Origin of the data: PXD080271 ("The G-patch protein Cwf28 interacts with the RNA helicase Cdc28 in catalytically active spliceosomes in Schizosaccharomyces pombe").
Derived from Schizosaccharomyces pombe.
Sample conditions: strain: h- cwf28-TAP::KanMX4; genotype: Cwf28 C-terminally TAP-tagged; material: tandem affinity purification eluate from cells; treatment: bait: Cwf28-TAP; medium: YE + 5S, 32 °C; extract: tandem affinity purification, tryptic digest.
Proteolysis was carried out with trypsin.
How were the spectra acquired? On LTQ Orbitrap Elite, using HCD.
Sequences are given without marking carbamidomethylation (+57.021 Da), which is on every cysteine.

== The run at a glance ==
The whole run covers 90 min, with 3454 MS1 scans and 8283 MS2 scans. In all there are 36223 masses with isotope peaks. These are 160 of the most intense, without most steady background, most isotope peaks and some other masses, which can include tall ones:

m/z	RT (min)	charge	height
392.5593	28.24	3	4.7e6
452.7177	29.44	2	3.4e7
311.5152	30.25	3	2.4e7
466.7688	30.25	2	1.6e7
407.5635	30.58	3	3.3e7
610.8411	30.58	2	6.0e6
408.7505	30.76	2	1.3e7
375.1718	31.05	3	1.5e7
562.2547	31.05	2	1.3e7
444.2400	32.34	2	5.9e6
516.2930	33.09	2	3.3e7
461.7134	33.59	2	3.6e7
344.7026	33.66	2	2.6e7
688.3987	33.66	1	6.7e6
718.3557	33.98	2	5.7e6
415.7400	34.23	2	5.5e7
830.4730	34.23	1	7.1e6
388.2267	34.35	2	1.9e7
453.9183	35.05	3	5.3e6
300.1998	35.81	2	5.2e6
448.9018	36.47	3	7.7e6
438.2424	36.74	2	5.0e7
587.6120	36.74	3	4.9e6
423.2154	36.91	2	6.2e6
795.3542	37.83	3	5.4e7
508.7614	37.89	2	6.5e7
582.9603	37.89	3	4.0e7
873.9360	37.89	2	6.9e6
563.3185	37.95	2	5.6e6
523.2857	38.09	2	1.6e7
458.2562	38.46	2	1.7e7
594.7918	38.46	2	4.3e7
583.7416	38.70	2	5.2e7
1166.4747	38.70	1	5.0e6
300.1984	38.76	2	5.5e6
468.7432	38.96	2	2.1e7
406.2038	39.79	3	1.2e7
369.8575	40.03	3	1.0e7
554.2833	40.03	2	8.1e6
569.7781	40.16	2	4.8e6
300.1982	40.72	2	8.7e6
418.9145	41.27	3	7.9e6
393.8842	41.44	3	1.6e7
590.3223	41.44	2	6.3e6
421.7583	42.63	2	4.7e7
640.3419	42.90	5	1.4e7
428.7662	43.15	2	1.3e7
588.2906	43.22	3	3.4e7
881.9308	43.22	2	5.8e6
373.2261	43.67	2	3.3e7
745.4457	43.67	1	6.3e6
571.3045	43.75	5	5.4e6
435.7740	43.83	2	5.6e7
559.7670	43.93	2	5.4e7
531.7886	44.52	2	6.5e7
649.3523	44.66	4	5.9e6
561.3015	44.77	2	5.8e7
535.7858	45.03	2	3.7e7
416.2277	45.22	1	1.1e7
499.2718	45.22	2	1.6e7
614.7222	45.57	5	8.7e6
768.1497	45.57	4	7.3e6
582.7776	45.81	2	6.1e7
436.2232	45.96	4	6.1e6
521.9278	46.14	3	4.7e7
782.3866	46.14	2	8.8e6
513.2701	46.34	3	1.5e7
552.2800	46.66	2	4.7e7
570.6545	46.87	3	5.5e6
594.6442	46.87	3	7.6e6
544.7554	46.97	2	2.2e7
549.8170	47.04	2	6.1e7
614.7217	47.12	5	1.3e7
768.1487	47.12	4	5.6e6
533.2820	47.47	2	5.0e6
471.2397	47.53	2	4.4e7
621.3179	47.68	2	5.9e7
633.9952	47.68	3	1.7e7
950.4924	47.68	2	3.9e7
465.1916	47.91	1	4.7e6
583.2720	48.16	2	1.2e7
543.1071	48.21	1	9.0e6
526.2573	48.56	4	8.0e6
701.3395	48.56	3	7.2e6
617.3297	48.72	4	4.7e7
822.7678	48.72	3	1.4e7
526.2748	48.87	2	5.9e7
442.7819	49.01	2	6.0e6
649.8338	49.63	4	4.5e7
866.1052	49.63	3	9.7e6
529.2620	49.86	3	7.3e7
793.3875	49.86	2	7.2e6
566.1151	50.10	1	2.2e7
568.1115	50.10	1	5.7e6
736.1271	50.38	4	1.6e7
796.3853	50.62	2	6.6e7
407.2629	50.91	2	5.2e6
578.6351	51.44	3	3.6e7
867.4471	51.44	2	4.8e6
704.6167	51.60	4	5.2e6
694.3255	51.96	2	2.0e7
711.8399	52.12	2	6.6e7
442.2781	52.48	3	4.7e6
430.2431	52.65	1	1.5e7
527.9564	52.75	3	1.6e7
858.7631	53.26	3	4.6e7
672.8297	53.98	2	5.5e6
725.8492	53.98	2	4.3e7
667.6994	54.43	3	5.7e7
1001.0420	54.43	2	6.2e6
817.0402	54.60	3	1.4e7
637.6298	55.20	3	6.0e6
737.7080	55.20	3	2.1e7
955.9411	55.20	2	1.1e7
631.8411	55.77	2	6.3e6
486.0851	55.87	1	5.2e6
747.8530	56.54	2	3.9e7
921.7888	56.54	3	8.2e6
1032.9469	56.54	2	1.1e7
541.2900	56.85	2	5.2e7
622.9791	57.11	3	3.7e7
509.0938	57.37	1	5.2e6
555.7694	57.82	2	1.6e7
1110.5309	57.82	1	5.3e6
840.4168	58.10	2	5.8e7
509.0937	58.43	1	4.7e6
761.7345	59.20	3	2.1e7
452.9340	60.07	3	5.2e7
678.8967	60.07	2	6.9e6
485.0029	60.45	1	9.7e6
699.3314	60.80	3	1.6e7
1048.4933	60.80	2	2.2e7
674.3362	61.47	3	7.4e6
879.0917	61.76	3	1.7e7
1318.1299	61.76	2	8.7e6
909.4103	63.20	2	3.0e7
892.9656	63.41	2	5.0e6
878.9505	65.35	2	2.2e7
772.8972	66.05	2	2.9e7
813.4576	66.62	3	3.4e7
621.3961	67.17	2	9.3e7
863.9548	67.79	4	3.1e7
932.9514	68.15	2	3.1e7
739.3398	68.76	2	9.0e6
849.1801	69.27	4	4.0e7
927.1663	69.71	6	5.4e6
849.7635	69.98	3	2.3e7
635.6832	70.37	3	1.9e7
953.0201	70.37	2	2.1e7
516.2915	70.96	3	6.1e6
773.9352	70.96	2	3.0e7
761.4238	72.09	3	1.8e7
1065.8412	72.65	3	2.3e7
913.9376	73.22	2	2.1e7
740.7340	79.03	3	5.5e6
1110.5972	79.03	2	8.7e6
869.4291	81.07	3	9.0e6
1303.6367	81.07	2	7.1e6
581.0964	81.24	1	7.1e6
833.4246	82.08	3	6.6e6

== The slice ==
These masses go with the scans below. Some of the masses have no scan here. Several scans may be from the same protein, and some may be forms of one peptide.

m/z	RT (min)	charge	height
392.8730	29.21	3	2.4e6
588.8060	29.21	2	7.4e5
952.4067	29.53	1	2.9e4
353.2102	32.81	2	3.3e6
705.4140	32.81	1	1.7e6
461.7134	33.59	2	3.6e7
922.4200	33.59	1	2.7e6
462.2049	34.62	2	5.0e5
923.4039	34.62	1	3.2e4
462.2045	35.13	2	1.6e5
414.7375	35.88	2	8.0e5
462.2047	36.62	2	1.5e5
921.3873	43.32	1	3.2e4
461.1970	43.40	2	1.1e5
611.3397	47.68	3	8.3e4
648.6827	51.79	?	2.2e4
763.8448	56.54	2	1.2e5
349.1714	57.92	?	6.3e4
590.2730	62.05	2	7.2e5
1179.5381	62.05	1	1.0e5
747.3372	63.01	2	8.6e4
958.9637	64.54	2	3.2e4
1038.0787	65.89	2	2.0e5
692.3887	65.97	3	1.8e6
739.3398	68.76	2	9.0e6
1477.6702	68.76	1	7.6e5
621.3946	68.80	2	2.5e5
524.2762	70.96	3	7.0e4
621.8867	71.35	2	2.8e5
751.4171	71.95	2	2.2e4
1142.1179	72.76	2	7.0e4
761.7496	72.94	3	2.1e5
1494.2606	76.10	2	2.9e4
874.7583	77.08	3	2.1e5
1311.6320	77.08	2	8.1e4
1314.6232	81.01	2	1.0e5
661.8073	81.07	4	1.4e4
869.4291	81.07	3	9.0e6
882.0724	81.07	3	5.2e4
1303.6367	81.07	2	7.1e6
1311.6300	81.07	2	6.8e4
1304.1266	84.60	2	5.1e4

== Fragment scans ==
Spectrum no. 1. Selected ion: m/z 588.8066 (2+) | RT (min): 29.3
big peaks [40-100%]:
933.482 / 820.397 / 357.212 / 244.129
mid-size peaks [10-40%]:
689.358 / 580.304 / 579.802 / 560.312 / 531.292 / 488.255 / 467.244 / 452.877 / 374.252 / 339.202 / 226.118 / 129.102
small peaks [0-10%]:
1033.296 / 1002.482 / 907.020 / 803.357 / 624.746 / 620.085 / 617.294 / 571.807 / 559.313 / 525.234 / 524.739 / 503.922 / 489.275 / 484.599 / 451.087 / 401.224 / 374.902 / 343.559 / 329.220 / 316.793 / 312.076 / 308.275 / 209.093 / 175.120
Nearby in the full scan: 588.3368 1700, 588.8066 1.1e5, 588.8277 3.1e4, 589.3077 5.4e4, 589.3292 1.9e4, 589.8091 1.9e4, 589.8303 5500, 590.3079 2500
Peak labels:
175.12 → y1+
226.12 → b2-H2O+
244.13 → b2+
329.22 → a3+
339.20 → b3-H2O+
357.21 → b3+
374.25 → y3+
467.24 → y8++
488.26 → b4+
489.28 → y4+
531.29 → y9++
560.31 → y5+
579.80 → precursor-H2O++
580.30 → precursor-H2O++ iso1
617.29 → b5+
689.36 → y6+
803.36 → b7+
820.40 → y7+
933.48 → y8+
1002.48 → b9+
Top candidate: DKIMEADKAR, probability 99%
Protein: Pre-mRNA-splicing factor ATP-dependent RNA helicase-like protein cdc28 (cdc28, Q10752)

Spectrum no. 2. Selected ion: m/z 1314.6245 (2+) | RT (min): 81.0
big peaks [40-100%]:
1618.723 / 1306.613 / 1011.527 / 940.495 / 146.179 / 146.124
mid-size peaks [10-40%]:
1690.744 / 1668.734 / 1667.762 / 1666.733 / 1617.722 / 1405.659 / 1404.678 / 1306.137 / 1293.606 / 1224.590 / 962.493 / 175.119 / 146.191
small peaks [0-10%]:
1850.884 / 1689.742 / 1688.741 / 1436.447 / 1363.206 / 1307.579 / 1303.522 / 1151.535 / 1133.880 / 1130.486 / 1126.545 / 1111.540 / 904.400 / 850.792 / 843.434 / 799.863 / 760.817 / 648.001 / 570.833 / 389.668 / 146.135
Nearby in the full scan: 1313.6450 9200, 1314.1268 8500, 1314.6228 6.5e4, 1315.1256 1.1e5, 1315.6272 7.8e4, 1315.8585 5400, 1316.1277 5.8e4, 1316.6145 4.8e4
Peak labels: none made
Top candidate: unknown

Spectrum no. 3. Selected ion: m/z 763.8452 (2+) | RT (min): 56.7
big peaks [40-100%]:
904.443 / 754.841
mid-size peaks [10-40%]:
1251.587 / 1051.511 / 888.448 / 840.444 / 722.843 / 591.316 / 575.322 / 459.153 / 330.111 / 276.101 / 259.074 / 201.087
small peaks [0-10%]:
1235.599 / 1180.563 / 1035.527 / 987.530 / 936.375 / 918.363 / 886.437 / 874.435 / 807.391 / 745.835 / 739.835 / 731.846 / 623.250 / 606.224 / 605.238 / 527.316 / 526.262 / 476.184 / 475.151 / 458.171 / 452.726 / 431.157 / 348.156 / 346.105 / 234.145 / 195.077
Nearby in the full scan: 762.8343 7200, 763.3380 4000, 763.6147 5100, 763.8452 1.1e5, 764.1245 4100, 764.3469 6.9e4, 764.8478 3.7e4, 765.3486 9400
Peak labels:
201.09 → internal AE
234.15 → y2+
259.07 → b2-NH3+
276.10 → b2+
330.11 → b3-NH3+
348.16 → internal AEF
452.73 → y8++
458.17 → b4-H2O+
459.15 → b4-NH3+
476.18 → b4+
526.26 → y9++
527.32 → y5-CH4SO+
591.32 → y5+
605.24 → b5-H2O+
606.22 → b5-NH3+
623.25 → b5+
731.85 → precursor-CH4SO++
754.84 → precursor-H2O++
807.39 → y7+
840.44 → y8-CH4SO+
886.44 → y8-H2O+
904.44 → y8+
918.36 → b8-H2O+
936.38 → b8+
1051.51 → y9+
1180.56 → y10+
1251.59 → y11+
Top candidate: QM[+15.9949]AEFPTDPM[+15.9949]LSK, probability 99%
Protein: Pre-mRNA-splicing factor ATP-dependent RNA helicase-like protein cdc28 (cdc28, Q10752)

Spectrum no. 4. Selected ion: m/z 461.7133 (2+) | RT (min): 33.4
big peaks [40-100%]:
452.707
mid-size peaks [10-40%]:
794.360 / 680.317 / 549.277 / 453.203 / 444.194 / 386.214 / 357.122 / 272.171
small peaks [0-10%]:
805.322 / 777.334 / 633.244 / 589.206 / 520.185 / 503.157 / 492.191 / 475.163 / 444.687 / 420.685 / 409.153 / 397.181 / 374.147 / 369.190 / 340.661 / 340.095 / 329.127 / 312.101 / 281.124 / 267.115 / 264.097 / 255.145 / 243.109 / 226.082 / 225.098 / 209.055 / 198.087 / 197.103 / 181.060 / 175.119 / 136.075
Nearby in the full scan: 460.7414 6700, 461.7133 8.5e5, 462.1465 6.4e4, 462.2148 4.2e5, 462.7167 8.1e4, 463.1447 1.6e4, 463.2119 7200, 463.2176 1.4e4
Peak labels:
136.08 → Imm-Y
175.12 → y1+
225.10 → b2-H2O+
226.08 → b2-NH3+
243.11 → b2+
255.15 → y2-NH3+
272.17 → y2+
340.66 → y5++
357.12 → b3-NH3+
369.19 → y3-NH3+
374.15 → b3+
386.21 → y3+
409.15 → internal NMY
452.71 → precursor-H2O++
453.20 → precursor-NH3++
520.19 → b4-NH3+
549.28 → y4+
633.24 → b5-H2O+
680.32 → y5+
777.33 → y6-NH3+
794.36 → y6+
Top candidate: QNMYNPR, probability 99%
Protein: Pre-mRNA-splicing factor ATP-dependent RNA helicase-like protein cdc28 (cdc28, Q10752)

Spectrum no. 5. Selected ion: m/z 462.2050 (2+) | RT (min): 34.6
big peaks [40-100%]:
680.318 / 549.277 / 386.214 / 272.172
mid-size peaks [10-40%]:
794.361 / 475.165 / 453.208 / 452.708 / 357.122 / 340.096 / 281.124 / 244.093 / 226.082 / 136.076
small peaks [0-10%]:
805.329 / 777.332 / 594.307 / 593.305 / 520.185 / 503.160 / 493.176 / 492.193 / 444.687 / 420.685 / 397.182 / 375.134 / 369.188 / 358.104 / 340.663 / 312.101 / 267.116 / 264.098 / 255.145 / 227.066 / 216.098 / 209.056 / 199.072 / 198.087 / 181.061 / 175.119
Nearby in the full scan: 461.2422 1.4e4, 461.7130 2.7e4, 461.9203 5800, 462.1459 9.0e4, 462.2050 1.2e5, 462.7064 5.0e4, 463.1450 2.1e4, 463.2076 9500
Compared with scan 4, this peptide measures about 0.98 Da heavier. The peaks in common include scan 4's y1+, y2+, y3+, y4+, y5+, y5++ and y6+. Moved by the same mass: scan 4's b2+ to 244.09, b3+ to 375.13.
Peak labels:
136.08 → Imm-Y
175.12 → y1+
216.10 → a2+
226.08 → b2-H2O+
227.07 → b2-NH3+
244.09 → b2+
255.15 → y2-NH3+
272.17 → y2+
340.66 → y5++
357.12 → b3-H2O+
358.10 → b3-NH3+
369.19 → y3-NH3+
375.13 → b3+
386.21 → y3+
520.19 → b4-H2O+
549.28 → y4+
680.32 → y5+
777.33 → y6-NH3+
794.36 → y6+
Top candidate: Q[+0.9840]NMYNPR, probability 99%
Protein: Pre-mRNA-splicing factor ATP-dependent RNA helicase-like protein cdc28 (cdc28, Q10752)

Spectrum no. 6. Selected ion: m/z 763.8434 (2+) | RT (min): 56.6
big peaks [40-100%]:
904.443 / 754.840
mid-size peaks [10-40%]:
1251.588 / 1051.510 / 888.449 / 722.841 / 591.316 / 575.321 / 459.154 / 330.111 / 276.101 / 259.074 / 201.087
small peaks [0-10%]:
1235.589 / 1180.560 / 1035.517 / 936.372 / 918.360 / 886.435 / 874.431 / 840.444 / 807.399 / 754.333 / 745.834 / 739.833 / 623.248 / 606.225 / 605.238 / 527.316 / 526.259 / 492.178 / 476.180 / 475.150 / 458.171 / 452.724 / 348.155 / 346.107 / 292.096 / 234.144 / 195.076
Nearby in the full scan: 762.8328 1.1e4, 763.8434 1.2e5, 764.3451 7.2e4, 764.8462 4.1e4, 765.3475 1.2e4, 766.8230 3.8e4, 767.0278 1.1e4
Same precursor as scan 3 and at about the same time. Recurring here: scan 3's y2+, y5+, y8+, y8++, y9+, y9++, y10+ and y11+.
Peak labels:
201.09 → internal AE
234.14 → y2+
259.07 → b2-NH3+
276.10 → b2+
330.11 → b3-NH3+
348.16 → internal AEF
452.72 → y8++
458.17 → b4-H2O+
459.15 → b4-NH3+
476.18 → b4+
526.26 → y9++
527.32 → y5-CH4SO+
591.32 → y5+
605.24 → b5-H2O+
606.23 → b5-NH3+
623.25 → b5+
754.84 → precursor-H2O++
840.44 → y8-CH4SO+
886.44 → y8-H2O+
904.44 → y8+
918.36 → b8-H2O+
936.37 → b8+
1051.51 → y9+
1180.56 → y10+
1251.59 → y11+
Top candidate: QM[+15.9949]AEFPTDPM[+15.9949]LSK, probability 99%
Protein: Pre-mRNA-splicing factor ATP-dependent RNA helicase-like protein cdc28 (cdc28, Q10752)

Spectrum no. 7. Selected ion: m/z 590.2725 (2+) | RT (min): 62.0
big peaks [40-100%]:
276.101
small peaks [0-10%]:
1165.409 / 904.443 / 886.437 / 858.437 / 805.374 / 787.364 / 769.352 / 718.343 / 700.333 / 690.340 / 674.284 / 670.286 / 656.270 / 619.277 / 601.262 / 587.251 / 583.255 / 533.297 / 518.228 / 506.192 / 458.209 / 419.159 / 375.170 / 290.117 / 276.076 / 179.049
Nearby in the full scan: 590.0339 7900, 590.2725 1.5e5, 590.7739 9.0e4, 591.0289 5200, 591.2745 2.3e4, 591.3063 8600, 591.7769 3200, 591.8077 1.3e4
Peak labels:
179.05 → y1+
276.10 → y2+
290.12 → b3+
375.17 → y3+
419.16 → b4+
506.19 → b5+
601.26 → b6-H2O+
619.28 → b6+
700.33 → b7-H2O+
718.34 → b7+
787.36 → b8-H2O+
805.37 → b8+
886.44 → b9-H2O+
904.44 → b9+
Top candidate: TGMESLVSVPC, probability 99%
Protein: Pre-mRNA-splicing factor ATP-dependent RNA helicase-like protein cdc28 (cdc28, Q10752)

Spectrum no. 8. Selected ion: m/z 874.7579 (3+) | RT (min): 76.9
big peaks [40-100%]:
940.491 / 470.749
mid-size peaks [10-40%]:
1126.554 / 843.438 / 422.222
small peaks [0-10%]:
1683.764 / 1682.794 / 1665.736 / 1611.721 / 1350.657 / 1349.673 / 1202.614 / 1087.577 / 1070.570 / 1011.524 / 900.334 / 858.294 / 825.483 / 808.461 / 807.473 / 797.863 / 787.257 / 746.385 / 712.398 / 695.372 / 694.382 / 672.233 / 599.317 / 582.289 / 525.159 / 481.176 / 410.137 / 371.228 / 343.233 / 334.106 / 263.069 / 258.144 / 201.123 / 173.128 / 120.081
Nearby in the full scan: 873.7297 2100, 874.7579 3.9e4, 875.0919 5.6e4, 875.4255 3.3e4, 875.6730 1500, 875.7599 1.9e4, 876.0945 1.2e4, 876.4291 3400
Peak labels:
120.08 → Imm-F
173.13 → a2+
201.12 → b2+
258.14 → b3+
263.07 → internal M[+15.9949]D
334.11 → internal M[+15.9949]DA
343.23 → a4+
371.23 → b4+
410.14 → internal DFM[+15.9949]
422.22 → y7++
470.75 → y8++
481.18 → internal FM[+15.9949]DA
582.29 → b6-NH3+
599.32 → b6+
694.38 → b7-H2O+
695.37 → b7-NH3+
712.40 → b7+
746.39 → y6+
807.47 → b8-H2O+
808.46 → b8-NH3+
825.48 → b8+
843.44 → y7+
1011.52 → y9+
1087.58 → b10+
1126.55 → y10+
1202.61 → b11+
1349.67 → b12+
1611.72 → b14+
1665.74 → b15-NH3+
Top candidate: SLGINNLLDFDFM[+15.9949]DAPPPETLMR, probability 99%
Protein: Pre-mRNA-splicing factor ATP-dependent RNA helicase-like protein cdc28 (cdc28, Q10752)

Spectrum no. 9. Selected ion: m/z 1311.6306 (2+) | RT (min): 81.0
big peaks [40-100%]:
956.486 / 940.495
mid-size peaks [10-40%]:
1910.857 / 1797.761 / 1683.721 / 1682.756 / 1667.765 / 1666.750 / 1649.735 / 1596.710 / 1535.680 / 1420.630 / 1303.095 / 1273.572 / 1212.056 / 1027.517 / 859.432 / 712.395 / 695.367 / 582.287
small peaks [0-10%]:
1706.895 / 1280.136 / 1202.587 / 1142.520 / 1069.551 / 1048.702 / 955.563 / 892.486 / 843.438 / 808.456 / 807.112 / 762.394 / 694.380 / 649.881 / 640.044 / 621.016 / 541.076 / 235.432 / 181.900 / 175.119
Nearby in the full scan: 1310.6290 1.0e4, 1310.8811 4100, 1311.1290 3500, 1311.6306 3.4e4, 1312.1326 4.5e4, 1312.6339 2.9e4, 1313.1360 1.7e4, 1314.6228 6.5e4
Peak labels:
175.12 → y1+
582.29 → b6-NH3+
694.38 → b7-H2O+
695.37 → b7-NH3+
712.40 → b7+
762.39 → y6+
808.46 → b8-NH3+
859.43 → y7+
892.49 → y8-CH4SO+
940.50 → b9+
956.49 → y8+
1027.52 → y9+
1069.55 → b10-H2O+
1202.59 → b11+
1273.57 → y11+
1303.10 → precursor-NH3++
1420.63 → y12+
1535.68 → y13+
1649.74 → b15-NH3+
1666.75 → b15+
1667.77 → b15+ iso1
1682.76 → y14+
1797.76 → y15+
1910.86 → y16+
Top candidate: SLGINNLLDFDFMDAPPPETLM[+15.9949]R, probability 98%
Protein: Pre-mRNA-splicing factor ATP-dependent RNA helicase-like protein cdc28 (cdc28, Q10752)

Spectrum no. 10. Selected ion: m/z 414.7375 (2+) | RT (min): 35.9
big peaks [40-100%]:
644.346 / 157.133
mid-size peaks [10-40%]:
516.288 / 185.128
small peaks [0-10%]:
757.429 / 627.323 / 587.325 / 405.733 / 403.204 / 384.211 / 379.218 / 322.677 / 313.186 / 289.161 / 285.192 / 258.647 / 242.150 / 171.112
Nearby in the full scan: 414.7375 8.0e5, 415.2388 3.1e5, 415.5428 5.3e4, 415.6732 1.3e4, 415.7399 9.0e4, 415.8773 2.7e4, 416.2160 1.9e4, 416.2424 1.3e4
Peak labels:
157.13 → a2+
171.11 → internal LG
185.13 → b2+
242.15 → b3+
258.65 → y4++
285.19 → a4+
289.16 → y2+
313.19 → b4+
322.68 → y6++
379.22 → y7++
403.20 → y3+
405.73 → precursor-H2O++
516.29 → y4+
587.33 → y5+
627.32 → y6-NH3+
644.35 → y6+
757.43 → y7+
Top candidate: ALGALNNR, probability 99%
Protein: Pre-mRNA-splicing factor ATP-dependent RNA helicase-like protein cdc28 (cdc28, Q10752)

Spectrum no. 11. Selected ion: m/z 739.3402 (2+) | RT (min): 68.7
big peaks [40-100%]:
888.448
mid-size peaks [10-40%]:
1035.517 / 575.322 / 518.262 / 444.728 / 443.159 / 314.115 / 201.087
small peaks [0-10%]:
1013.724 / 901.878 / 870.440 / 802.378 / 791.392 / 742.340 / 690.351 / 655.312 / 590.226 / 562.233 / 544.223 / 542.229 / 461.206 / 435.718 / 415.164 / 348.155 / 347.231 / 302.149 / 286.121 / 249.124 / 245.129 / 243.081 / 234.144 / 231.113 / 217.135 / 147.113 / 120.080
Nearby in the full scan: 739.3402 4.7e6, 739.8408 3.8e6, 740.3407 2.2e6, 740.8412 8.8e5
Peak labels:
120.08 → Imm-F
147.11 → y1+
201.09 → internal AE
217.14 → internal FP-CO
234.14 → y2+
243.08 → b2+
245.13 → internal FP
286.12 → a3+
314.12 → b3+
347.23 → y3+
348.16 → internal AEF
415.16 → a4+
435.72 → y8-H2O++
443.16 → b4+
444.73 → y8++
461.21 → internal FPTD
518.26 → y9++
542.23 → internal PTDPM
562.23 → a5+
575.32 → y5+
590.23 → b5+
655.31 → internal PTDPML
690.35 → y6+
791.39 → y7+
870.44 → y8-H2O+
888.45 → y8+
1035.52 → y9+
Top candidate: [-17.0265]-QMAEFPTDPMLSK, probability 99%
Protein: Pre-mRNA-splicing factor ATP-dependent RNA helicase-like protein cdc28 (cdc28, Q10752)

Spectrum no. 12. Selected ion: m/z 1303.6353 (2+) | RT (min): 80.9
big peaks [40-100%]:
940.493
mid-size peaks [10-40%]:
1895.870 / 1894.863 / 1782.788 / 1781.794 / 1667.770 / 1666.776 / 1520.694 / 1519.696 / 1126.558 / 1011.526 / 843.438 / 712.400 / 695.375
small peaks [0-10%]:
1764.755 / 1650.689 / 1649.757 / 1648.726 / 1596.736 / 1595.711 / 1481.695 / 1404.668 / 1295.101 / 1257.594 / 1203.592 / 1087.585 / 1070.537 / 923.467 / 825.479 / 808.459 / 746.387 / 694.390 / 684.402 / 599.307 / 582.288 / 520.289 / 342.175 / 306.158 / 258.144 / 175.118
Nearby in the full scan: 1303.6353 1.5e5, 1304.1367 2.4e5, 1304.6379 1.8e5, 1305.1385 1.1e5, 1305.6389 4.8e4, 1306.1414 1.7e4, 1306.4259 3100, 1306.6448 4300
Against scan 9, this peptide measures about 15.99 Da lighter. Recurring here: scan 9's b7+, b9+, b15+ and y1+. Shifted by that mass: scan 9's y6+ to 746.39, y7+ to 843.44, y9+ to 1011.53, y11+ to 1257.59, y12+ to 1404.67.
Peak labels:
175.12 → y1+
258.14 → b3+
306.16 → y2+
342.18 → internal INN
520.29 → y4+
582.29 → b6-NH3+
599.31 → b6+
684.40 → a7+
694.39 → b7-H2O+
695.38 → b7-NH3+
712.40 → b7+
746.39 → y6+
808.46 → b8-NH3+
825.48 → b8+
843.44 → y7+
923.47 → b9-NH3+
940.49 → b9+
1011.53 → y9+
1070.54 → b10-NH3+
1087.59 → b10+
1126.56 → y10+
1203.59 → y21++
1257.59 → y11+
1295.10 → precursor-NH3++
1404.67 → y12+
1519.70 → y13+
1520.69 → y13+ iso1
1648.73 → y14-H2O+
1649.76 → b15-NH3+
1666.78 → b15+
1667.77 → b15+ iso1
1764.76 → y15-NH3+
1781.79 → y15+
1782.79 → y15+ iso1
1894.86 → y16+
Top candidate: SLGINNLLDFDFMDAPPPETLMR, probability 99%
Protein: Pre-mRNA-splicing factor ATP-dependent RNA helicase-like protein cdc28 (cdc28, Q10752)

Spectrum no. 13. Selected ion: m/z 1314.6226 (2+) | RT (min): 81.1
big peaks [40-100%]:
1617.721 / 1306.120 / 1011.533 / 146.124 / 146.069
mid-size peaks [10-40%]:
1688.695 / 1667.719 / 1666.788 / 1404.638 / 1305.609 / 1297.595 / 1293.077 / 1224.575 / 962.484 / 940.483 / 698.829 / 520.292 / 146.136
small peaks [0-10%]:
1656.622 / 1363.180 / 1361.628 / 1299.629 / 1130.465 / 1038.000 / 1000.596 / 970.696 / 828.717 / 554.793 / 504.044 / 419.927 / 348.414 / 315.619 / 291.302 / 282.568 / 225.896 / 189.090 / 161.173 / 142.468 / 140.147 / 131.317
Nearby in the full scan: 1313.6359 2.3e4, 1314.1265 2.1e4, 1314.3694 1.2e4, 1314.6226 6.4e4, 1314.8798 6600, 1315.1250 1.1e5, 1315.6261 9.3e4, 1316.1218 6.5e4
Peak labels: none made
Top candidate: none found

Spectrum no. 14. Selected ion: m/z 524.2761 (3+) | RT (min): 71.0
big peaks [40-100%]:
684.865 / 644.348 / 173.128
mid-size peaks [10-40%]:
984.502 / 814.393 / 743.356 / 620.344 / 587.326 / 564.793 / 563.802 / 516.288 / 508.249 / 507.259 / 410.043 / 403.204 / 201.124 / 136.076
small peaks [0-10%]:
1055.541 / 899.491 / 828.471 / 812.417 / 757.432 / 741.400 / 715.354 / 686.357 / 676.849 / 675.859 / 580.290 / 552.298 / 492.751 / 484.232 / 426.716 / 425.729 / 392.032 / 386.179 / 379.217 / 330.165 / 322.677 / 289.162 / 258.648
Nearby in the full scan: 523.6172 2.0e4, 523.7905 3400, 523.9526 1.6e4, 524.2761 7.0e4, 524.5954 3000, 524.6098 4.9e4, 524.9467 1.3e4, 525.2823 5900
Peak labels: none made
Top candidate: unassigned

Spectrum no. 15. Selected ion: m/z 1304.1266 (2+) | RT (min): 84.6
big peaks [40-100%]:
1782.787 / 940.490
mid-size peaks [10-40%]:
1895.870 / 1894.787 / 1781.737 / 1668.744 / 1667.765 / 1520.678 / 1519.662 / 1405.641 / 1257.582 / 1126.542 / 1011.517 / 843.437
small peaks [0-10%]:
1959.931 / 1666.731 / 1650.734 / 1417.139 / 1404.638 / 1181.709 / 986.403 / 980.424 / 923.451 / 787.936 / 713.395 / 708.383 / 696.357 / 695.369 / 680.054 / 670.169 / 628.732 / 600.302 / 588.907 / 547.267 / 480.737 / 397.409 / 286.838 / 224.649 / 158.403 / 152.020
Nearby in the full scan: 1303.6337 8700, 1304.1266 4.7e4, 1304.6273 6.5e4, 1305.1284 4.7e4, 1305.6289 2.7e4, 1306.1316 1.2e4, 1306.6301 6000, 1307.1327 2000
Peak labels:
600.30 → b6+
695.37 → b7-H2O+
696.36 → b7-NH3+
713.40 → b7+
843.44 → y7+
923.45 → y8-NH3+
940.49 → y8+
1011.52 → y9+
1126.54 → y10+
1257.58 → y11+
1404.64 → y12+
1405.64 → y12+ iso1
1519.66 → y13+
1520.68 → y13+ iso1
1650.73 → b15-NH3+
1666.73 → y14+
1667.77 → b15+
1781.74 → y15+
Top candidate: SLGIN[+0.9840]NLLDFDFMDAPPPETLMR, probability 45%; or SLGINN[+0.9840]LLDFDFMDAPPPETLMR, probability 40%
The site of the modification is ambiguous.
Protein: Pre-mRNA-splicing factor ATP-dependent RNA helicase-like protein cdc28 (cdc28, Q10752)

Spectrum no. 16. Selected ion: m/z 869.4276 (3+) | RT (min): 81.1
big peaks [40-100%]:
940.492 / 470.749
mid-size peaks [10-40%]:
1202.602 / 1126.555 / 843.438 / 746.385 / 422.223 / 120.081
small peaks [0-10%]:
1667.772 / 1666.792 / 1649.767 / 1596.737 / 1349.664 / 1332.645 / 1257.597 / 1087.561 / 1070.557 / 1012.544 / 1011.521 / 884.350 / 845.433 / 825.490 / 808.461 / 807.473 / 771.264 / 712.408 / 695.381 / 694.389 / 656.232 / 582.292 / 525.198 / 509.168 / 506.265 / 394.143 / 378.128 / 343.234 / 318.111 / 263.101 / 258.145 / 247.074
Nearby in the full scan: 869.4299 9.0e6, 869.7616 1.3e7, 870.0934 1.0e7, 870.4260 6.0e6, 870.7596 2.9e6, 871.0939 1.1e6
The same neutral mass as scan 12, at another charge and at about the same time. Recurring here: scan 12's b8+, b9+, b15+, y6+, y7+, y9+, y10+ and y11+.
Peak labels:
120.08 → Imm-F
247.07 → internal MD
258.15 → b3+
263.10 → internal DF
318.11 → internal MDA
378.13 → internal DFD
394.14 → internal DFM
422.22 → y7++
470.75 → y8++
506.27 → y9++
509.17 → internal DFMD
525.20 → internal DFDF
582.29 → b6-NH3+
694.39 → b7-H2O+
695.38 → b7-NH3+
712.41 → b7+
746.39 → y6+
807.47 → b8-H2O+
808.46 → b8-NH3+
825.49 → b8+
843.44 → y7+
940.49 → b9+
1011.52 → y9+
1070.56 → b10-NH3+
1087.56 → b10+
1126.56 → y10+
1202.60 → b11+
1257.60 → y11+
1332.65 → b12-NH3+
1349.66 → b12+
1649.77 → b15-NH3+
1666.79 → b15+
Top candidate: SLGINNLLDFDFMDAPPPETLMR, probability 99%
Protein: Pre-mRNA-splicing factor ATP-dependent RNA helicase-like protein cdc28 (cdc28, Q10752)

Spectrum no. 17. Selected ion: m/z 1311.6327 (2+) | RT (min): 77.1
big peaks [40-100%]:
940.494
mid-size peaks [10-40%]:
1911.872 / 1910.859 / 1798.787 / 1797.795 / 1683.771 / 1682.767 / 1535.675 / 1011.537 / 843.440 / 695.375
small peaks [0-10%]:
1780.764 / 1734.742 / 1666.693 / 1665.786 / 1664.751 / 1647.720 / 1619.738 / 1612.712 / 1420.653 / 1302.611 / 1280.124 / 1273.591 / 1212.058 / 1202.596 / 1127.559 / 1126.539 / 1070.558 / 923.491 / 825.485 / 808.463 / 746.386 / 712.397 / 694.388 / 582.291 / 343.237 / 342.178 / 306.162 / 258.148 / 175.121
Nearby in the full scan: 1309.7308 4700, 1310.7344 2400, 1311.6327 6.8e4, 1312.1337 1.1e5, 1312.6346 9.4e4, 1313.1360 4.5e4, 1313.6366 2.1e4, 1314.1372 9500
The same neutral mass as scan 8, in a different charge state and at about the same time. Shared peaks include that scan's b3+, b7+, b8+, b11+, y6+, y7+, y9+ and y10+.
Peak labels:
175.12 → y1+
258.15 → b3+
306.16 → y2+
342.18 → internal INN
582.29 → b6-NH3+
694.39 → b7-H2O+
695.38 → b7-NH3+
712.40 → b7+
746.39 → y6+
808.46 → b8-NH3+
825.49 → b8+
843.44 → y7+
923.49 → b9-NH3+
940.49 → b9+
1011.54 → y9+
1070.56 → b10-NH3+
1126.54 → y10+
1202.60 → b11+
1273.59 → y11+
1302.61 → precursor-H2O++
1420.65 → y12+
1535.68 → y13+
1664.75 → b15-H2O+
1682.77 → b15+
1683.77 → b15+ iso1
1780.76 → y15-NH3+
1797.80 → y15+
1798.79 → y15+ iso1
1910.86 → y16+
1911.87 → y16+ iso1
Top candidate: SLGINNLLDFDFM[+15.9949]DAPPPETLMR, probability 99%
Protein: Pre-mRNA-splicing factor ATP-dependent RNA helicase-like protein cdc28 (cdc28, Q10752)

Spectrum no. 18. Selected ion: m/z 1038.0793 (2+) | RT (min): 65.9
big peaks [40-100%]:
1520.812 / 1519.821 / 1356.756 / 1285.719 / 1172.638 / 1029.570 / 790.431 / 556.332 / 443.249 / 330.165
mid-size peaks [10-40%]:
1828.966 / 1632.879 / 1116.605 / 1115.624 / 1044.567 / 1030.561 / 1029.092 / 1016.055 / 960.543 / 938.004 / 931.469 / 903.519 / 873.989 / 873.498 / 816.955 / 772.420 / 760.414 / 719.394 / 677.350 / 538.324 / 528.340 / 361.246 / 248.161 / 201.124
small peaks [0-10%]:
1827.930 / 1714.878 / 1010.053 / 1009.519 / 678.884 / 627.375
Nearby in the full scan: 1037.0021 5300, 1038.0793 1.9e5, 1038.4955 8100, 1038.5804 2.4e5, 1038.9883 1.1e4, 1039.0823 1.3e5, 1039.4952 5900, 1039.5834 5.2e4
Peak labels:
201.12 → b2+
248.16 → y2+
330.17 → b3+
361.25 → y3+
443.25 → b4+
528.34 → a5+
538.32 → b5-H2O+
556.33 → b5+
678.88 → y13++
719.39 → b6+
760.41 → y14++
772.42 → b7-H2O+
790.43 → b7+
816.96 → y15++
873.50 → y16++
903.52 → b8+
938.00 → y17++
960.54 → b9+
1029.09 → precursor-H2O++
1029.57 → precursor-NH3++
1044.57 → y9+
1115.62 → y10+
1172.64 → y11+
1285.72 → y12+
1356.76 → y13+
1519.82 → y14+
1520.81 → y14+ iso1
1632.88 → y15+
1714.88 → b16+
Top candidate: SLELLYALGALNNRGELTK, probability 99%
Protein: Pre-mRNA-splicing factor ATP-dependent RNA helicase-like protein cdc28 (cdc28, Q10752)

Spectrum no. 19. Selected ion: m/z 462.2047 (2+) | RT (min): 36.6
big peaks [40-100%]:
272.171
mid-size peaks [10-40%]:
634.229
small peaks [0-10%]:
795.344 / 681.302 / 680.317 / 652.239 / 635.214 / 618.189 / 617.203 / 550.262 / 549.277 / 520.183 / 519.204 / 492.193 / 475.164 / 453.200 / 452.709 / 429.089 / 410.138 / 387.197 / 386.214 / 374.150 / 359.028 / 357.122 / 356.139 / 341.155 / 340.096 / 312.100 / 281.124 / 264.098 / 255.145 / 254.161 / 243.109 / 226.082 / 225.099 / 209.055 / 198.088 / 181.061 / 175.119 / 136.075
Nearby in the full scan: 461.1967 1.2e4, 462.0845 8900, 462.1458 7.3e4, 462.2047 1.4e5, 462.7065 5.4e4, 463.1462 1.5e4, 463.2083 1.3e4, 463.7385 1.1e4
Compared with scan 4, the neutral mass is about 0.98 Da heavier. The peaks in common include scan 4's b2+, b3+, y1+ and y2+. Moved by the same mass, divided by the ion's charge: that scan's y3+ to 387.20, y4+ to 550.26, y5+ to 681.30, y5++ to 341.16, y6+ to 795.34.
Peak labels:
136.08 → Imm-Y
175.12 → y1+
225.10 → b2-H2O+
226.08 → b2-NH3+
243.11 → b2+
254.16 → y2-H2O+
255.15 → y2-NH3+
272.17 → y2+
341.16 → y5++
356.14 → b3-H2O+
357.12 → b3-NH3+
374.15 → b3+
387.20 → y3+
410.14 → internal MYN[+0.9840]
453.20 → precursor-H2O++
519.20 → b4-H2O+
520.18 → b4-NH3+
550.26 → y4+
634.23 → b5-H2O+
635.21 → b5-NH3+
652.24 → b5+
681.30 → y5+
795.34 → y6+
Top candidate: QNMYN[+0.9840]PR, probability 99%
Protein: Pre-mRNA-splicing factor ATP-dependent RNA helicase-like protein cdc28 (cdc28, Q10752)

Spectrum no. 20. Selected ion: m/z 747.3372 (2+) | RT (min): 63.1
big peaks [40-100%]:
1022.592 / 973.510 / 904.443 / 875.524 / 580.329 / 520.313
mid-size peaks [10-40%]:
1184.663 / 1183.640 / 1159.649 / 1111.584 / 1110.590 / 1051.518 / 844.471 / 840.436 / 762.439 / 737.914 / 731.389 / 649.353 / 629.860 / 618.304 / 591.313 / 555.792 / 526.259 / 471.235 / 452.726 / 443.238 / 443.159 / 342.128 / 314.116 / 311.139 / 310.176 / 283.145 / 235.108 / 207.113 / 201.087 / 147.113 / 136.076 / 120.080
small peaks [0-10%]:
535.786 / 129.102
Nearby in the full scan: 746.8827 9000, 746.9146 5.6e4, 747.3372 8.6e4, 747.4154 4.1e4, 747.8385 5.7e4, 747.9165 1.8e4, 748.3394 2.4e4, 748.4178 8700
Compared with scan 11, this peptide measures about 15.99 Da heavier. The peaks in common include scan 11's b3+, b4+ and y1+. Shifted by that mass, divided by the ion's charge: scan 11's y5+ to 591.31, y8+ to 904.44, y8++ to 452.73, y9+ to 1051.52, y9++ to 526.26.
Peak labels:
120.08 → Imm-F
129.10 → y1-H2O+
147.11 → y1+
314.12 → b3+
443.16 → b4+
452.73 → y8++
526.26 → y9++
591.31 → y5+
904.44 → y8+
1051.52 → y9+
Top candidate: [-17.0265]-QMAEFPTDPM[+15.9949]LSK, probability 90%
Protein: Pre-mRNA-splicing factor ATP-dependent RNA helicase-like protein cdc28 (cdc28, Q10752)

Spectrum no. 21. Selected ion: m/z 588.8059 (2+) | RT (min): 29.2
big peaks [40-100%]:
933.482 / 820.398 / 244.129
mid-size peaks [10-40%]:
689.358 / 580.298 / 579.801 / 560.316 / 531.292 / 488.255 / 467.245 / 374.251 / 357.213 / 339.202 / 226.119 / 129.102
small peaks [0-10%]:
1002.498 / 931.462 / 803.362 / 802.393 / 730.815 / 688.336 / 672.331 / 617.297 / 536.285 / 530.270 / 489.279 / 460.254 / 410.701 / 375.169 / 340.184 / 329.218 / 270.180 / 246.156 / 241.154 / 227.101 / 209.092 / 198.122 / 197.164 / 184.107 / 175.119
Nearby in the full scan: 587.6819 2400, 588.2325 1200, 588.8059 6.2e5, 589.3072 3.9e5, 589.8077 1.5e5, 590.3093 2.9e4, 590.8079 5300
Same precursor as scan 1 and at about the same time. Recurring here: scan 1's y3+, y4+, y5+, y6+, y7+, y8+, y8++ and y9++.
Peak labels:
175.12 → y1+
226.12 → b2-H2O+
227.10 → b2-NH3+
244.13 → b2+
246.16 → y2+
329.22 → a3+
339.20 → b3-H2O+
340.18 → b3-NH3+
357.21 → b3+
374.25 → y3+
410.70 → y7++
467.25 → y8++
488.26 → b4+
489.28 → y4+
531.29 → y9++
560.32 → y5+
579.80 → precursor-H2O++
580.30 → precursor-NH3++
617.30 → b5+
672.33 → y6-NH3+
688.34 → b6+
689.36 → y6+
802.39 → y7-H2O+
803.36 → b7+
820.40 → y7+
931.46 → b8+
933.48 → y8+
1002.50 → b9+
Top candidate: DKIMEADKAR, probability 99%
Protein: Pre-mRNA-splicing factor ATP-dependent RNA helicase-like protein cdc28 (cdc28, Q10752)

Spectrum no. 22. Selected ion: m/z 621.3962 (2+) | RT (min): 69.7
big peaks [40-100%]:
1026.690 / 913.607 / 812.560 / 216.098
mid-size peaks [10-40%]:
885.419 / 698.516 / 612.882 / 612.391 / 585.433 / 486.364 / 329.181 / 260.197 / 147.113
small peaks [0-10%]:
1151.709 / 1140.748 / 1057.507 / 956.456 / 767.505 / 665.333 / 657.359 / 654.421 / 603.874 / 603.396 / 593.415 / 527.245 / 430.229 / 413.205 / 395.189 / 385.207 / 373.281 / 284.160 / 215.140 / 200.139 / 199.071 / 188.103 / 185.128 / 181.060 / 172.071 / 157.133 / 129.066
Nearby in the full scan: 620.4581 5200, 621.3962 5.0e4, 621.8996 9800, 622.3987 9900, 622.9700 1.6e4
Peak labels:
147.11 → y1+
188.10 → a2+
199.07 → b2-NH3+
215.14 → internal LT
216.10 → b2+
260.20 → y2+
329.18 → b3+
373.28 → y3+
413.21 → b4-NH3+
430.23 → b4+
486.36 → y4+
527.25 → b5-NH3+
585.43 → y5+
612.39 → precursor-H2O++
612.88 → precursor-NH3++
657.36 → b6+
698.52 → y6+
812.56 → y7+
913.61 → y8+
1026.69 → y9+
Top candidate: TNLTNIVLLLK, probability 99%
Protein: Pre-mRNA-splicing factor ATP-dependent RNA helicase-like protein cdc28 (cdc28, Q10752)

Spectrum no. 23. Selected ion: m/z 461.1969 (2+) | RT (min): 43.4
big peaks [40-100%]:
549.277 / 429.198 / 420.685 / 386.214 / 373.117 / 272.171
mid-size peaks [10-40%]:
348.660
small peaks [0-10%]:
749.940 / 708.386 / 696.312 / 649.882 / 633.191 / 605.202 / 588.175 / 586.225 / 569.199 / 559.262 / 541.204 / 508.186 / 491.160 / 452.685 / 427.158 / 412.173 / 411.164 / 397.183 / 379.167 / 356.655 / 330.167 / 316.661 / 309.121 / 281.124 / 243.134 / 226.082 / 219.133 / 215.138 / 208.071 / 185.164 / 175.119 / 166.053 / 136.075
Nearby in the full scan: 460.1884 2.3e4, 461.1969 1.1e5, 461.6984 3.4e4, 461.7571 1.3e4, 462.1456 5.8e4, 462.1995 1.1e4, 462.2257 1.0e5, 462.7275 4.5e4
Compared with scan 4, the neutral mass is about 1.03 Da lighter. Shared peaks include that scan's y1+, y2+, y3+ and y4+. Moved by the same mass: that scan's b3+ to 373.12.
Peak labels:
136.08 → Imm-Y
175.12 → y1+
208.07 → b2-H2O+
226.08 → b2+
272.17 → y2+
309.12 → b3-CH4SO+
316.66 → y5-CH4SO++
348.66 → y5++
373.12 → b3+
386.21 → y3+
429.20 → precursor-CH4SO++
452.69 → precursor-NH3++
549.28 → y4+
586.23 → b5-CH4SO+
633.19 → b5-NH3+
696.31 → y5+
Top candidate: [-17.0265]-QNM[+15.9949]YNPR, probability 99%
Protein: Pre-mRNA-splicing factor ATP-dependent RNA helicase-like protein cdc28 (cdc28, Q10752)

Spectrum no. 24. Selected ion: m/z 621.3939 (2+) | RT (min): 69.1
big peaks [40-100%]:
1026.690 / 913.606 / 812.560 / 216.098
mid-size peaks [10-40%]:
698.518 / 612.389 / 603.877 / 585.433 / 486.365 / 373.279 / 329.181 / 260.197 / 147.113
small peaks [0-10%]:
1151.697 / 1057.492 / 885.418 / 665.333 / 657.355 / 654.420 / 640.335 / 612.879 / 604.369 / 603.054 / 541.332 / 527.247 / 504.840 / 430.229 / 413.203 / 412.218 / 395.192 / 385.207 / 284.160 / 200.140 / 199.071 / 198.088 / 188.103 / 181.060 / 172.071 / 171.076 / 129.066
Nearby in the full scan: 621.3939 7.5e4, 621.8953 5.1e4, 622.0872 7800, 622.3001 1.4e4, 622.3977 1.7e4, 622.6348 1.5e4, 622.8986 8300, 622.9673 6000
The same precursor as scan 22. The peaks in common include scan 22's y2+, y3+, y4+, y5+, y6+, y7+, y8+ and y9+.
Peak labels:
147.11 → y1+
188.10 → a2+
198.09 → b2-H2O+
199.07 → b2-NH3+
216.10 → b2+
260.20 → y2+
329.18 → b3+
373.28 → y3+
412.22 → b4-H2O+
413.20 → b4-NH3+
430.23 → b4+
486.37 → y4+
504.84 → y9-H2O++
527.25 → b5-NH3+
585.43 → y5+
612.39 → precursor-H2O++
612.88 → precursor-NH3++
640.34 → b6-NH3+
657.36 → b6+
698.52 → y6+
812.56 → y7+
913.61 → y8+
1026.69 → y9+
Top candidate: TNLTNIVLLLK, probability 99%
Protein: Pre-mRNA-splicing factor ATP-dependent RNA helicase-like protein cdc28 (cdc28, Q10752)

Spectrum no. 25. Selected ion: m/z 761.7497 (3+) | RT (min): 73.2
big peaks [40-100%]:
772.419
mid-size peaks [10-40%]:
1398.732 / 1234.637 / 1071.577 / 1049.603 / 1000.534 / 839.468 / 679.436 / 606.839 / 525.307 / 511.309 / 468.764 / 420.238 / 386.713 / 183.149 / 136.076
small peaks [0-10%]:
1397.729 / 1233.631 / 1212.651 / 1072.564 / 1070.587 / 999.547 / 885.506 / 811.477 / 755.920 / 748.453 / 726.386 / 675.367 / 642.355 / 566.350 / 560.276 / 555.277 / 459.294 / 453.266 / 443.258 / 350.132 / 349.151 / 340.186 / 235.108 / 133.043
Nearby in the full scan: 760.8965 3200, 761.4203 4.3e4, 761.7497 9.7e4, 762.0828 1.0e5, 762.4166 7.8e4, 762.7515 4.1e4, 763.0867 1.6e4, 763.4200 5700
Peak labels:
133.04 → Imm-C(cam)
136.08 → Imm-Y
183.15 → a2+
235.11 → internal YA
340.19 → b3+
350.13 → internal YAN[+0.9840]
386.71 → y7++
443.26 → y8++
453.27 → b4+
459.29 → y4+
555.28 → internal PSELQ
566.35 → b5+
675.37 → y6+
679.44 → b6+
726.39 → internal PEIILC
772.42 → y7+
811.48 → a7+
839.47 → b7+
885.51 → y8+
1000.53 → y9+
1049.60 → b9+
1071.58 → y10+
1212.65 → b10+
1234.64 → y11+
1398.73 → b12+
Top candidate: IPEIILCPIYAN[+0.9840]LPSELQAK, probability 85%; or IPEIILCPIYANLPSELQAK via the M+1 peak, probability 5%; or PIEIILCPIYAN[+0.9840]LPSELQAK, probability 5%
Protein: Pre-mRNA-splicing factor ATP-dependent RNA helicase-like protein cdc28 (cdc28, Q10752)

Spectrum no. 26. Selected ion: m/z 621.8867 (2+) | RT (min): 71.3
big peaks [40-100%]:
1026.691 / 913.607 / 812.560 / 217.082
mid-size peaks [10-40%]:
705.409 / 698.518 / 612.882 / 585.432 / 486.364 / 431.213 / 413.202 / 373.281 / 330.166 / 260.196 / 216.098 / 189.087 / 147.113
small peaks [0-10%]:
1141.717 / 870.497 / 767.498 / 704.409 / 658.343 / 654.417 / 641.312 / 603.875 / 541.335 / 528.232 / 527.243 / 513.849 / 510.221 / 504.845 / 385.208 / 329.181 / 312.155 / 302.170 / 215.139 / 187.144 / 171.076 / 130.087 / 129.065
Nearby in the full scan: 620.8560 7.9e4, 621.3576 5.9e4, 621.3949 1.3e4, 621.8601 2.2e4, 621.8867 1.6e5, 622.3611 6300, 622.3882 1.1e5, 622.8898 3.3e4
Against scan 22, this peptide measures about 0.98 Da heavier. Shared peaks include that scan's y2+, y3+, y4+, y5+, y6+, y7+, y8+ and y9+. Shifted by that mass: that scan's b2+ to 217.08, b3+ to 330.17, b4+ to 431.21, b6+ to 658.34.
Peak labels:
130.09 → y1-NH3+
147.11 → y1+
187.14 → internal LT-CO
189.09 → a2+
215.14 → internal LT
216.10 → internal TN
217.08 → b2+
260.20 → y2+
302.17 → a3+
312.16 → b3-H2O+
329.18 → internal LTN
330.17 → b3+
373.28 → y3+
413.20 → b4-H2O+
431.21 → b4+
486.36 → y4+
504.85 → y9-H2O++
513.85 → y9++
527.24 → b5-H2O+
528.23 → b5-NH3+
585.43 → y5+
612.88 → precursor-H2O++
641.31 → b6-NH3+
658.34 → b6+
698.52 → y6+
812.56 → y7+
870.50 → b8+
913.61 → y8+
1026.69 → y9+
1141.72 → y10+
Top candidate: TN[+0.9840]LTNIVLLLK, probability 99%
Protein: Pre-mRNA-splicing factor ATP-dependent RNA helicase-like protein cdc28 (cdc28, Q10752)

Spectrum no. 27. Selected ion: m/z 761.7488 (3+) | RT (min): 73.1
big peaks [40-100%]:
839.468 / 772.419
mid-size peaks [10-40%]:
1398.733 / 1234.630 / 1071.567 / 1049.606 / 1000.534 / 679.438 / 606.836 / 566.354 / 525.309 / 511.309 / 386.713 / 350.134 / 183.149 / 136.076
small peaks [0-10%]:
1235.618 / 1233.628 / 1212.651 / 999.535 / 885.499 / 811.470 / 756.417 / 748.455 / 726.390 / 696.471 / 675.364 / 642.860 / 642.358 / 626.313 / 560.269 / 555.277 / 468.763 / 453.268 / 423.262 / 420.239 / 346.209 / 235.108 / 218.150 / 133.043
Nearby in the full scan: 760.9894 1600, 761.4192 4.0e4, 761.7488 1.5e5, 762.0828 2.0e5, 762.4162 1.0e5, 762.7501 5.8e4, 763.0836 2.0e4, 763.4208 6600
The same precursor as scan 25 and at about the same time. The peaks in common include that scan's b12+, y6+, y7+, y7++, y8+, y9+, y10+ and y11+.
Peak labels:
133.04 → Imm-C(cam)
136.08 → Imm-Y
183.15 → a2+
218.15 → y2+
235.11 → internal YA
346.21 → y3+
350.13 → internal YAN[+0.9840]
386.71 → y7++
453.27 → b4+
555.28 → internal PSELQ
560.27 → internal PIYAN[+0.9840]
566.35 → b5+
626.31 → internal PSELQA
675.36 → y6+
679.44 → b6+
726.39 → internal PEIILC
772.42 → y7+
811.47 → a7+
839.47 → b7+
885.50 → y8+
1000.53 → y9+
1049.61 → b9+
1071.57 → y10+
1234.63 → y11+
1398.73 → b12+
Top candidate: IPEIILCPIYAN[+0.9840]LPSELQAK, probability 85%; or PIEIILCPIYAN[+0.9840]LPSELQAK, probability 15%
These differ by one swap of neighbours.
Protein: Pre-mRNA-splicing factor ATP-dependent RNA helicase-like protein cdc28 (cdc28, Q10752)

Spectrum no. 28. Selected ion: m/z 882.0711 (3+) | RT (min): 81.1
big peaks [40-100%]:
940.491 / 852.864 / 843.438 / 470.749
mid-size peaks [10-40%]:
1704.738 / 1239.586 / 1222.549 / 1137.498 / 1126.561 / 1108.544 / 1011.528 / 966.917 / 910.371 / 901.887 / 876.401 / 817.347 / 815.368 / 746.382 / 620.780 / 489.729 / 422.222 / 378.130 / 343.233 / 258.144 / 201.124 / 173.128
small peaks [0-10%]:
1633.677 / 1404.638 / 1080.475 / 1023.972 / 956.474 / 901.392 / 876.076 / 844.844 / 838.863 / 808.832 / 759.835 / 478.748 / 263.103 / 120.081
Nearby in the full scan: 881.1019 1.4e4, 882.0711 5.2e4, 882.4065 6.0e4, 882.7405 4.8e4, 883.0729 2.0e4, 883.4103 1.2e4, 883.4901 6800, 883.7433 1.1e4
Relative to scan 16, this peptide measures about 37.93 Da heavier. Recurring here: that scan's b3+, y6+, y7+, y7++, y8++, y9+ and y10+. Moved by the same mass: that scan's b15+ to 1704.74.
Peak labels:
120.08 → Imm-F
173.13 → a2+
201.12 → b2+
258.14 → b3+
263.10 → internal FD
422.22 → y7++
470.75 → y8++
620.78 → y11-NH3++
746.38 → y6+
815.37 → y21+++
843.44 → y7+
876.08 → precursor-H2O+++
876.40 → precursor-NH3+++
910.37 → y15++
940.49 → y8+
966.92 → y16++
1011.53 → y9+
1080.48 → y18++
1108.54 → y10-H2O+
1126.56 → y10+
1137.50 → y19++
1222.55 → y21++
1239.59 → y11-H2O+
1633.68 → b14+
1704.74 → b15+
Top candidate: SLGINNLLDFDFMDAPPPETLMR with a calcium ion in place of two protons (+37.947 Da) (unlocalised), probability 90%
Protein: Pre-mRNA-splicing factor ATP-dependent RNA helicase-like protein cdc28 (cdc28, Q10752)

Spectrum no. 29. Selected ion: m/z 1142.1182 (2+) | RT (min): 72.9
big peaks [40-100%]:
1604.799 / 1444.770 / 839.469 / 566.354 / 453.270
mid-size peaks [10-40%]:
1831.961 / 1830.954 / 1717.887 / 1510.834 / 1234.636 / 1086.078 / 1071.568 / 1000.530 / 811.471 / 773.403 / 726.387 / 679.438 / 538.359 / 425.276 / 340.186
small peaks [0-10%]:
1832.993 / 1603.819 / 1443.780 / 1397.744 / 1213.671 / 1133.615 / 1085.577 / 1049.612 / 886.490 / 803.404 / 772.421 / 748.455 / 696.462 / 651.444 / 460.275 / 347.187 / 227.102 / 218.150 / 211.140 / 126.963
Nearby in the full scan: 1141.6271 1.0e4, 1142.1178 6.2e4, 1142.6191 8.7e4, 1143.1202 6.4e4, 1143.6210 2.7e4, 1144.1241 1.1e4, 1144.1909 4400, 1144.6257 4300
Same neutral mass as scan 27, in a different charge state and at about the same time. A modification may sit on another residue here, which would move the fragments between the two sites. The peaks in common include scan 27's b5+, b6+, b7+, b9+, y2+, y9+, y10+ and y11+.
Peak labels:
218.15 → y2+
227.10 → internal PE
340.19 → b3+
425.28 → a4+
453.27 → b4+
460.28 → y4+
538.36 → a5+
566.35 → b5+
651.44 → a6+
679.44 → b6+
726.39 → internal PEIILC
773.40 → y7+
811.47 → a7+
839.47 → b7+
886.49 → y8+
1000.53 → y9+
1049.61 → b9+
1071.57 → y10+
1085.58 → y19++
1086.08 → y19++ iso1
1133.62 → precursor-NH3++
1234.64 → y11+
1397.74 → b12+
1444.77 → y13+
1510.83 → b13+
1604.80 → y14+
1717.89 → y15+
1830.95 → y16+
1831.96 → y16+ iso1
Top candidate: IPEIILCPIYANLPSELQ[+0.9840]AK, probability 98%
Protein: Pre-mRNA-splicing factor ATP-dependent RNA helicase-like protein cdc28 (cdc28, Q10752)

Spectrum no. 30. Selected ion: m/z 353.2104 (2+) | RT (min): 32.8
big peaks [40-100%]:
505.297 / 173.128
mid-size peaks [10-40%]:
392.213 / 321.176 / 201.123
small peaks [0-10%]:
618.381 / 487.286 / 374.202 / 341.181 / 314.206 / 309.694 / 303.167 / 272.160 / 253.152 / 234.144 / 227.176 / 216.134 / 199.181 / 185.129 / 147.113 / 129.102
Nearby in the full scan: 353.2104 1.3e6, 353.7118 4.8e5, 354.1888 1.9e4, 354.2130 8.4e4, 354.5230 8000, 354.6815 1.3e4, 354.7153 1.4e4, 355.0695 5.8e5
Peak labels:
129.10 → y1-H2O+
147.11 → y1+
173.13 → a2+
185.13 → internal IA
199.18 → internal LI-CO
201.12 → b2+
216.13 → y2-H2O+
227.18 → internal LI
234.14 → y2+
253.15 → y5++
272.16 → internal IAS
303.17 → y3-H2O+
309.69 → y6++
314.21 → b3+
321.18 → y3+
374.20 → y4-H2O+
392.21 → y4+
487.29 → y5-H2O+
505.30 → y5+
618.38 → y6+
Top candidate: SLIASSK, probability 99%
Protein: Pre-mRNA-splicing factor ATP-dependent RNA helicase-like protein cdc28 (cdc28, Q10752)

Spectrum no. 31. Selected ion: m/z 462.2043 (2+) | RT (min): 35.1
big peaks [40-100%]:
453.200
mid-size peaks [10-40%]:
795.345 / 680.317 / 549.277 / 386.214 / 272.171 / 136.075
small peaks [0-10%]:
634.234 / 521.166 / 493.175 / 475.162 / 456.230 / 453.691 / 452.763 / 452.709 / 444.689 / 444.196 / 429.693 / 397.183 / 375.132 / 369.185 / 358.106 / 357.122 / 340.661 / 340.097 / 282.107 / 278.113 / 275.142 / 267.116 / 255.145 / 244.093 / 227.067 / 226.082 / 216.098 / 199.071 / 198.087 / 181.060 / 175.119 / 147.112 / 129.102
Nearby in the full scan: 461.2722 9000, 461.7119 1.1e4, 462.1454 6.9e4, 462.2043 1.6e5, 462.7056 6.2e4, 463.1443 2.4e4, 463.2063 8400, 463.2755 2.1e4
Same precursor as scan 19. A modification may sit on another residue here, which would move the fragments between the two sites. The peaks in common include scan 19's y1+, y2+ and y6+.
Peak labels:
136.08 → Imm-Y
175.12 → y1+
216.10 → a2+
226.08 → b2-H2O+
227.07 → b2-NH3+
244.09 → b2+
255.15 → y2-NH3+
272.17 → y2+
275.14 → y4++
278.11 → internal YN
340.66 → y5++
357.12 → b3-H2O+
358.11 → b3-NH3+
369.19 → y3-NH3+
375.13 → b3+
386.21 → y3+
453.20 → precursor-H2O++
453.69 → precursor-NH3++
521.17 → b4-NH3+
549.28 → y4+
634.23 → b5-H2O+
680.32 → y5+
795.35 → y6+
Top candidate: QN[+0.9840]MYNPR, probability 98%
Protein: Pre-mRNA-splicing factor ATP-dependent RNA helicase-like protein cdc28 (cdc28, Q10752)

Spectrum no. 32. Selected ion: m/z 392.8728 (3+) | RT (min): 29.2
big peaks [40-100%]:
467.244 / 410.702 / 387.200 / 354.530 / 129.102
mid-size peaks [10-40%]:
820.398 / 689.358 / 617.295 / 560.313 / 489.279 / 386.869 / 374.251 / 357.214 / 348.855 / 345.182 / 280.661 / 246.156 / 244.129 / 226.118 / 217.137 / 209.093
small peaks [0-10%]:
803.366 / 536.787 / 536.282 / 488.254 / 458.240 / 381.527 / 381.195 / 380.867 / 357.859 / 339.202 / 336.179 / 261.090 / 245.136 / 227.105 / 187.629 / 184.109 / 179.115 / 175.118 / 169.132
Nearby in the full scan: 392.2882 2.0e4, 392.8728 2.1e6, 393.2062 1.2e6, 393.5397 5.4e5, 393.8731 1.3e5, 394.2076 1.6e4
The same neutral mass as scan 21, in a different charge state and at about the same time. Shared peaks include scan 21's y2+, y3+, y4+, y5+, y6+, y7+, y7++ and y8++.
Peak labels:
175.12 → y1+
179.12 → y3-NH3++
187.63 → y3++
226.12 → b2-H2O+
227.11 → b2-NH3+
244.13 → b2+
246.16 → y2+
261.09 → internal ME
280.66 → y5++
336.18 → y6-H2O++
339.20 → b3-H2O+
345.18 → y6++
354.53 → y9+++
357.21 → b3+
374.25 → y3+
386.87 → precursor-H2O+++
387.20 → precursor-NH3+++
410.70 → y7++
458.24 → y8-H2O++
467.24 → y8++
488.25 → b4+
489.28 → y4+
560.31 → y5+
617.30 → b5+
689.36 → y6+
803.37 → b7+
820.40 → y7+
Top candidate: DKIMEADKAR, probability 99%
Protein: Pre-mRNA-splicing factor ATP-dependent RNA helicase-like protein cdc28 (cdc28, Q10752)

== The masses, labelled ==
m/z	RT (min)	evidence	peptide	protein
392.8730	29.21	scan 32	DKIMEADKAR	cdc28
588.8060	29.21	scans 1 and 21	DKIMEADKAR	cdc28
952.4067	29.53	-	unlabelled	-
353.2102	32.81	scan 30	SLIASSK	cdc28
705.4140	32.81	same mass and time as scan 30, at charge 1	SLIASSK	cdc28
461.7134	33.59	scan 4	QNMYNPR	cdc28
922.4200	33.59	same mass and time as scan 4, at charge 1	QNMYNPR	cdc28
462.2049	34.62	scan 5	Q[+0.9840]NMYNPR	cdc28
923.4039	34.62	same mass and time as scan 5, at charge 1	Q[+0.9840]NMYNPR	cdc28
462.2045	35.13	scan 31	QN[+0.9840]MYNPR	cdc28
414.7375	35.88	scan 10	ALGALNNR	cdc28
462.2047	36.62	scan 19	QNMYN[+0.9840]PR	cdc28
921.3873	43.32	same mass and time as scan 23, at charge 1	[-17.0265]-QNM[+15.9949]YNPR	cdc28
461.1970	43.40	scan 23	[-17.0265]-QNM[+15.9949]YNPR	cdc28
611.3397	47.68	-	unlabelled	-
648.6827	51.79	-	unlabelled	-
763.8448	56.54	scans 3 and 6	QM[+15.9949]AEFPTDPM[+15.9949]LSK	cdc28
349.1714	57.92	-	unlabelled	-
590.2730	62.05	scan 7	TGMESLVSVPC	cdc28
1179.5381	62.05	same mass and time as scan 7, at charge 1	TGMESLVSVPC	cdc28
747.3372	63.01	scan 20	[-17.0265]-QMAEFPTDPM[+15.9949]LSK	cdc28
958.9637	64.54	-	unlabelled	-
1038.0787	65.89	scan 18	SLELLYALGALNNRGELTK	cdc28
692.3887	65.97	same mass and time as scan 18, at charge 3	SLELLYALGALNNRGELTK	cdc28
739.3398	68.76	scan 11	[-17.0265]-QMAEFPTDPMLSK	cdc28
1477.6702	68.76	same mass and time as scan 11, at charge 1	[-17.0265]-QMAEFPTDPMLSK	cdc28
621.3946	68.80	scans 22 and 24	TNLTNIVLLLK	cdc28
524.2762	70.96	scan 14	unlabelled	-
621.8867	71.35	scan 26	TN[+0.9840]LTNIVLLLK	cdc28
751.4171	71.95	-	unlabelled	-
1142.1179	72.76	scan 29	IPEIILCPIYANLPSELQ[+0.9840]AK	cdc28
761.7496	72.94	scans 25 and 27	IPEIILCPIYAN[+0.9840]LPSELQAK	cdc28
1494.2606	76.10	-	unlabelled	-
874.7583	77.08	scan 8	SLGINNLLDFDFM[+15.9949]DAPPPETLMR	cdc28
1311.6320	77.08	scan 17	SLGINNLLDFDFM[+15.9949]DAPPPETLMR	cdc28
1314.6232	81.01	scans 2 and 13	unlabelled	-
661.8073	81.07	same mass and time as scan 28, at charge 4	SLGINNLLDFDFMDAPPPETLMR with a calcium ion in place of two protons (+37.947 Da) (unlocalised)	cdc28
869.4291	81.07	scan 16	SLGINNLLDFDFMDAPPPETLMR	cdc28
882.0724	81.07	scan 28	SLGINNLLDFDFMDAPPPETLMR with a calcium ion in place of two protons (+37.947 Da); the site is not settled	cdc28
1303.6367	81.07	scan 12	SLGINNLLDFDFMDAPPPETLMR	cdc28
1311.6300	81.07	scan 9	SLGINNLLDFDFMDAPPPETLM[+15.9949]R	cdc28
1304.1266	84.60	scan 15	SLGIN[+0.9840]NLLDFDFMDAPPPETLMR (site uncertain)	cdc28

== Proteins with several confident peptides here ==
- Scans 1, 3, 4, 5, 6, 7, 8, 9, 10, 11, 12, 15, 16, 17, 18, 19, 20, 21, 22, 23, 24, 25, 26, 27, 28, 29, 30, 31 and 32: 10 peptides of Pre-mRNA-splicing factor ATP-dependent RNA helicase-like protein cdc28 (cdc28, Q10752). These scans cover residues 658-677, 716-733, 777-829, 833-852 and 878-887 of its 1055 residues.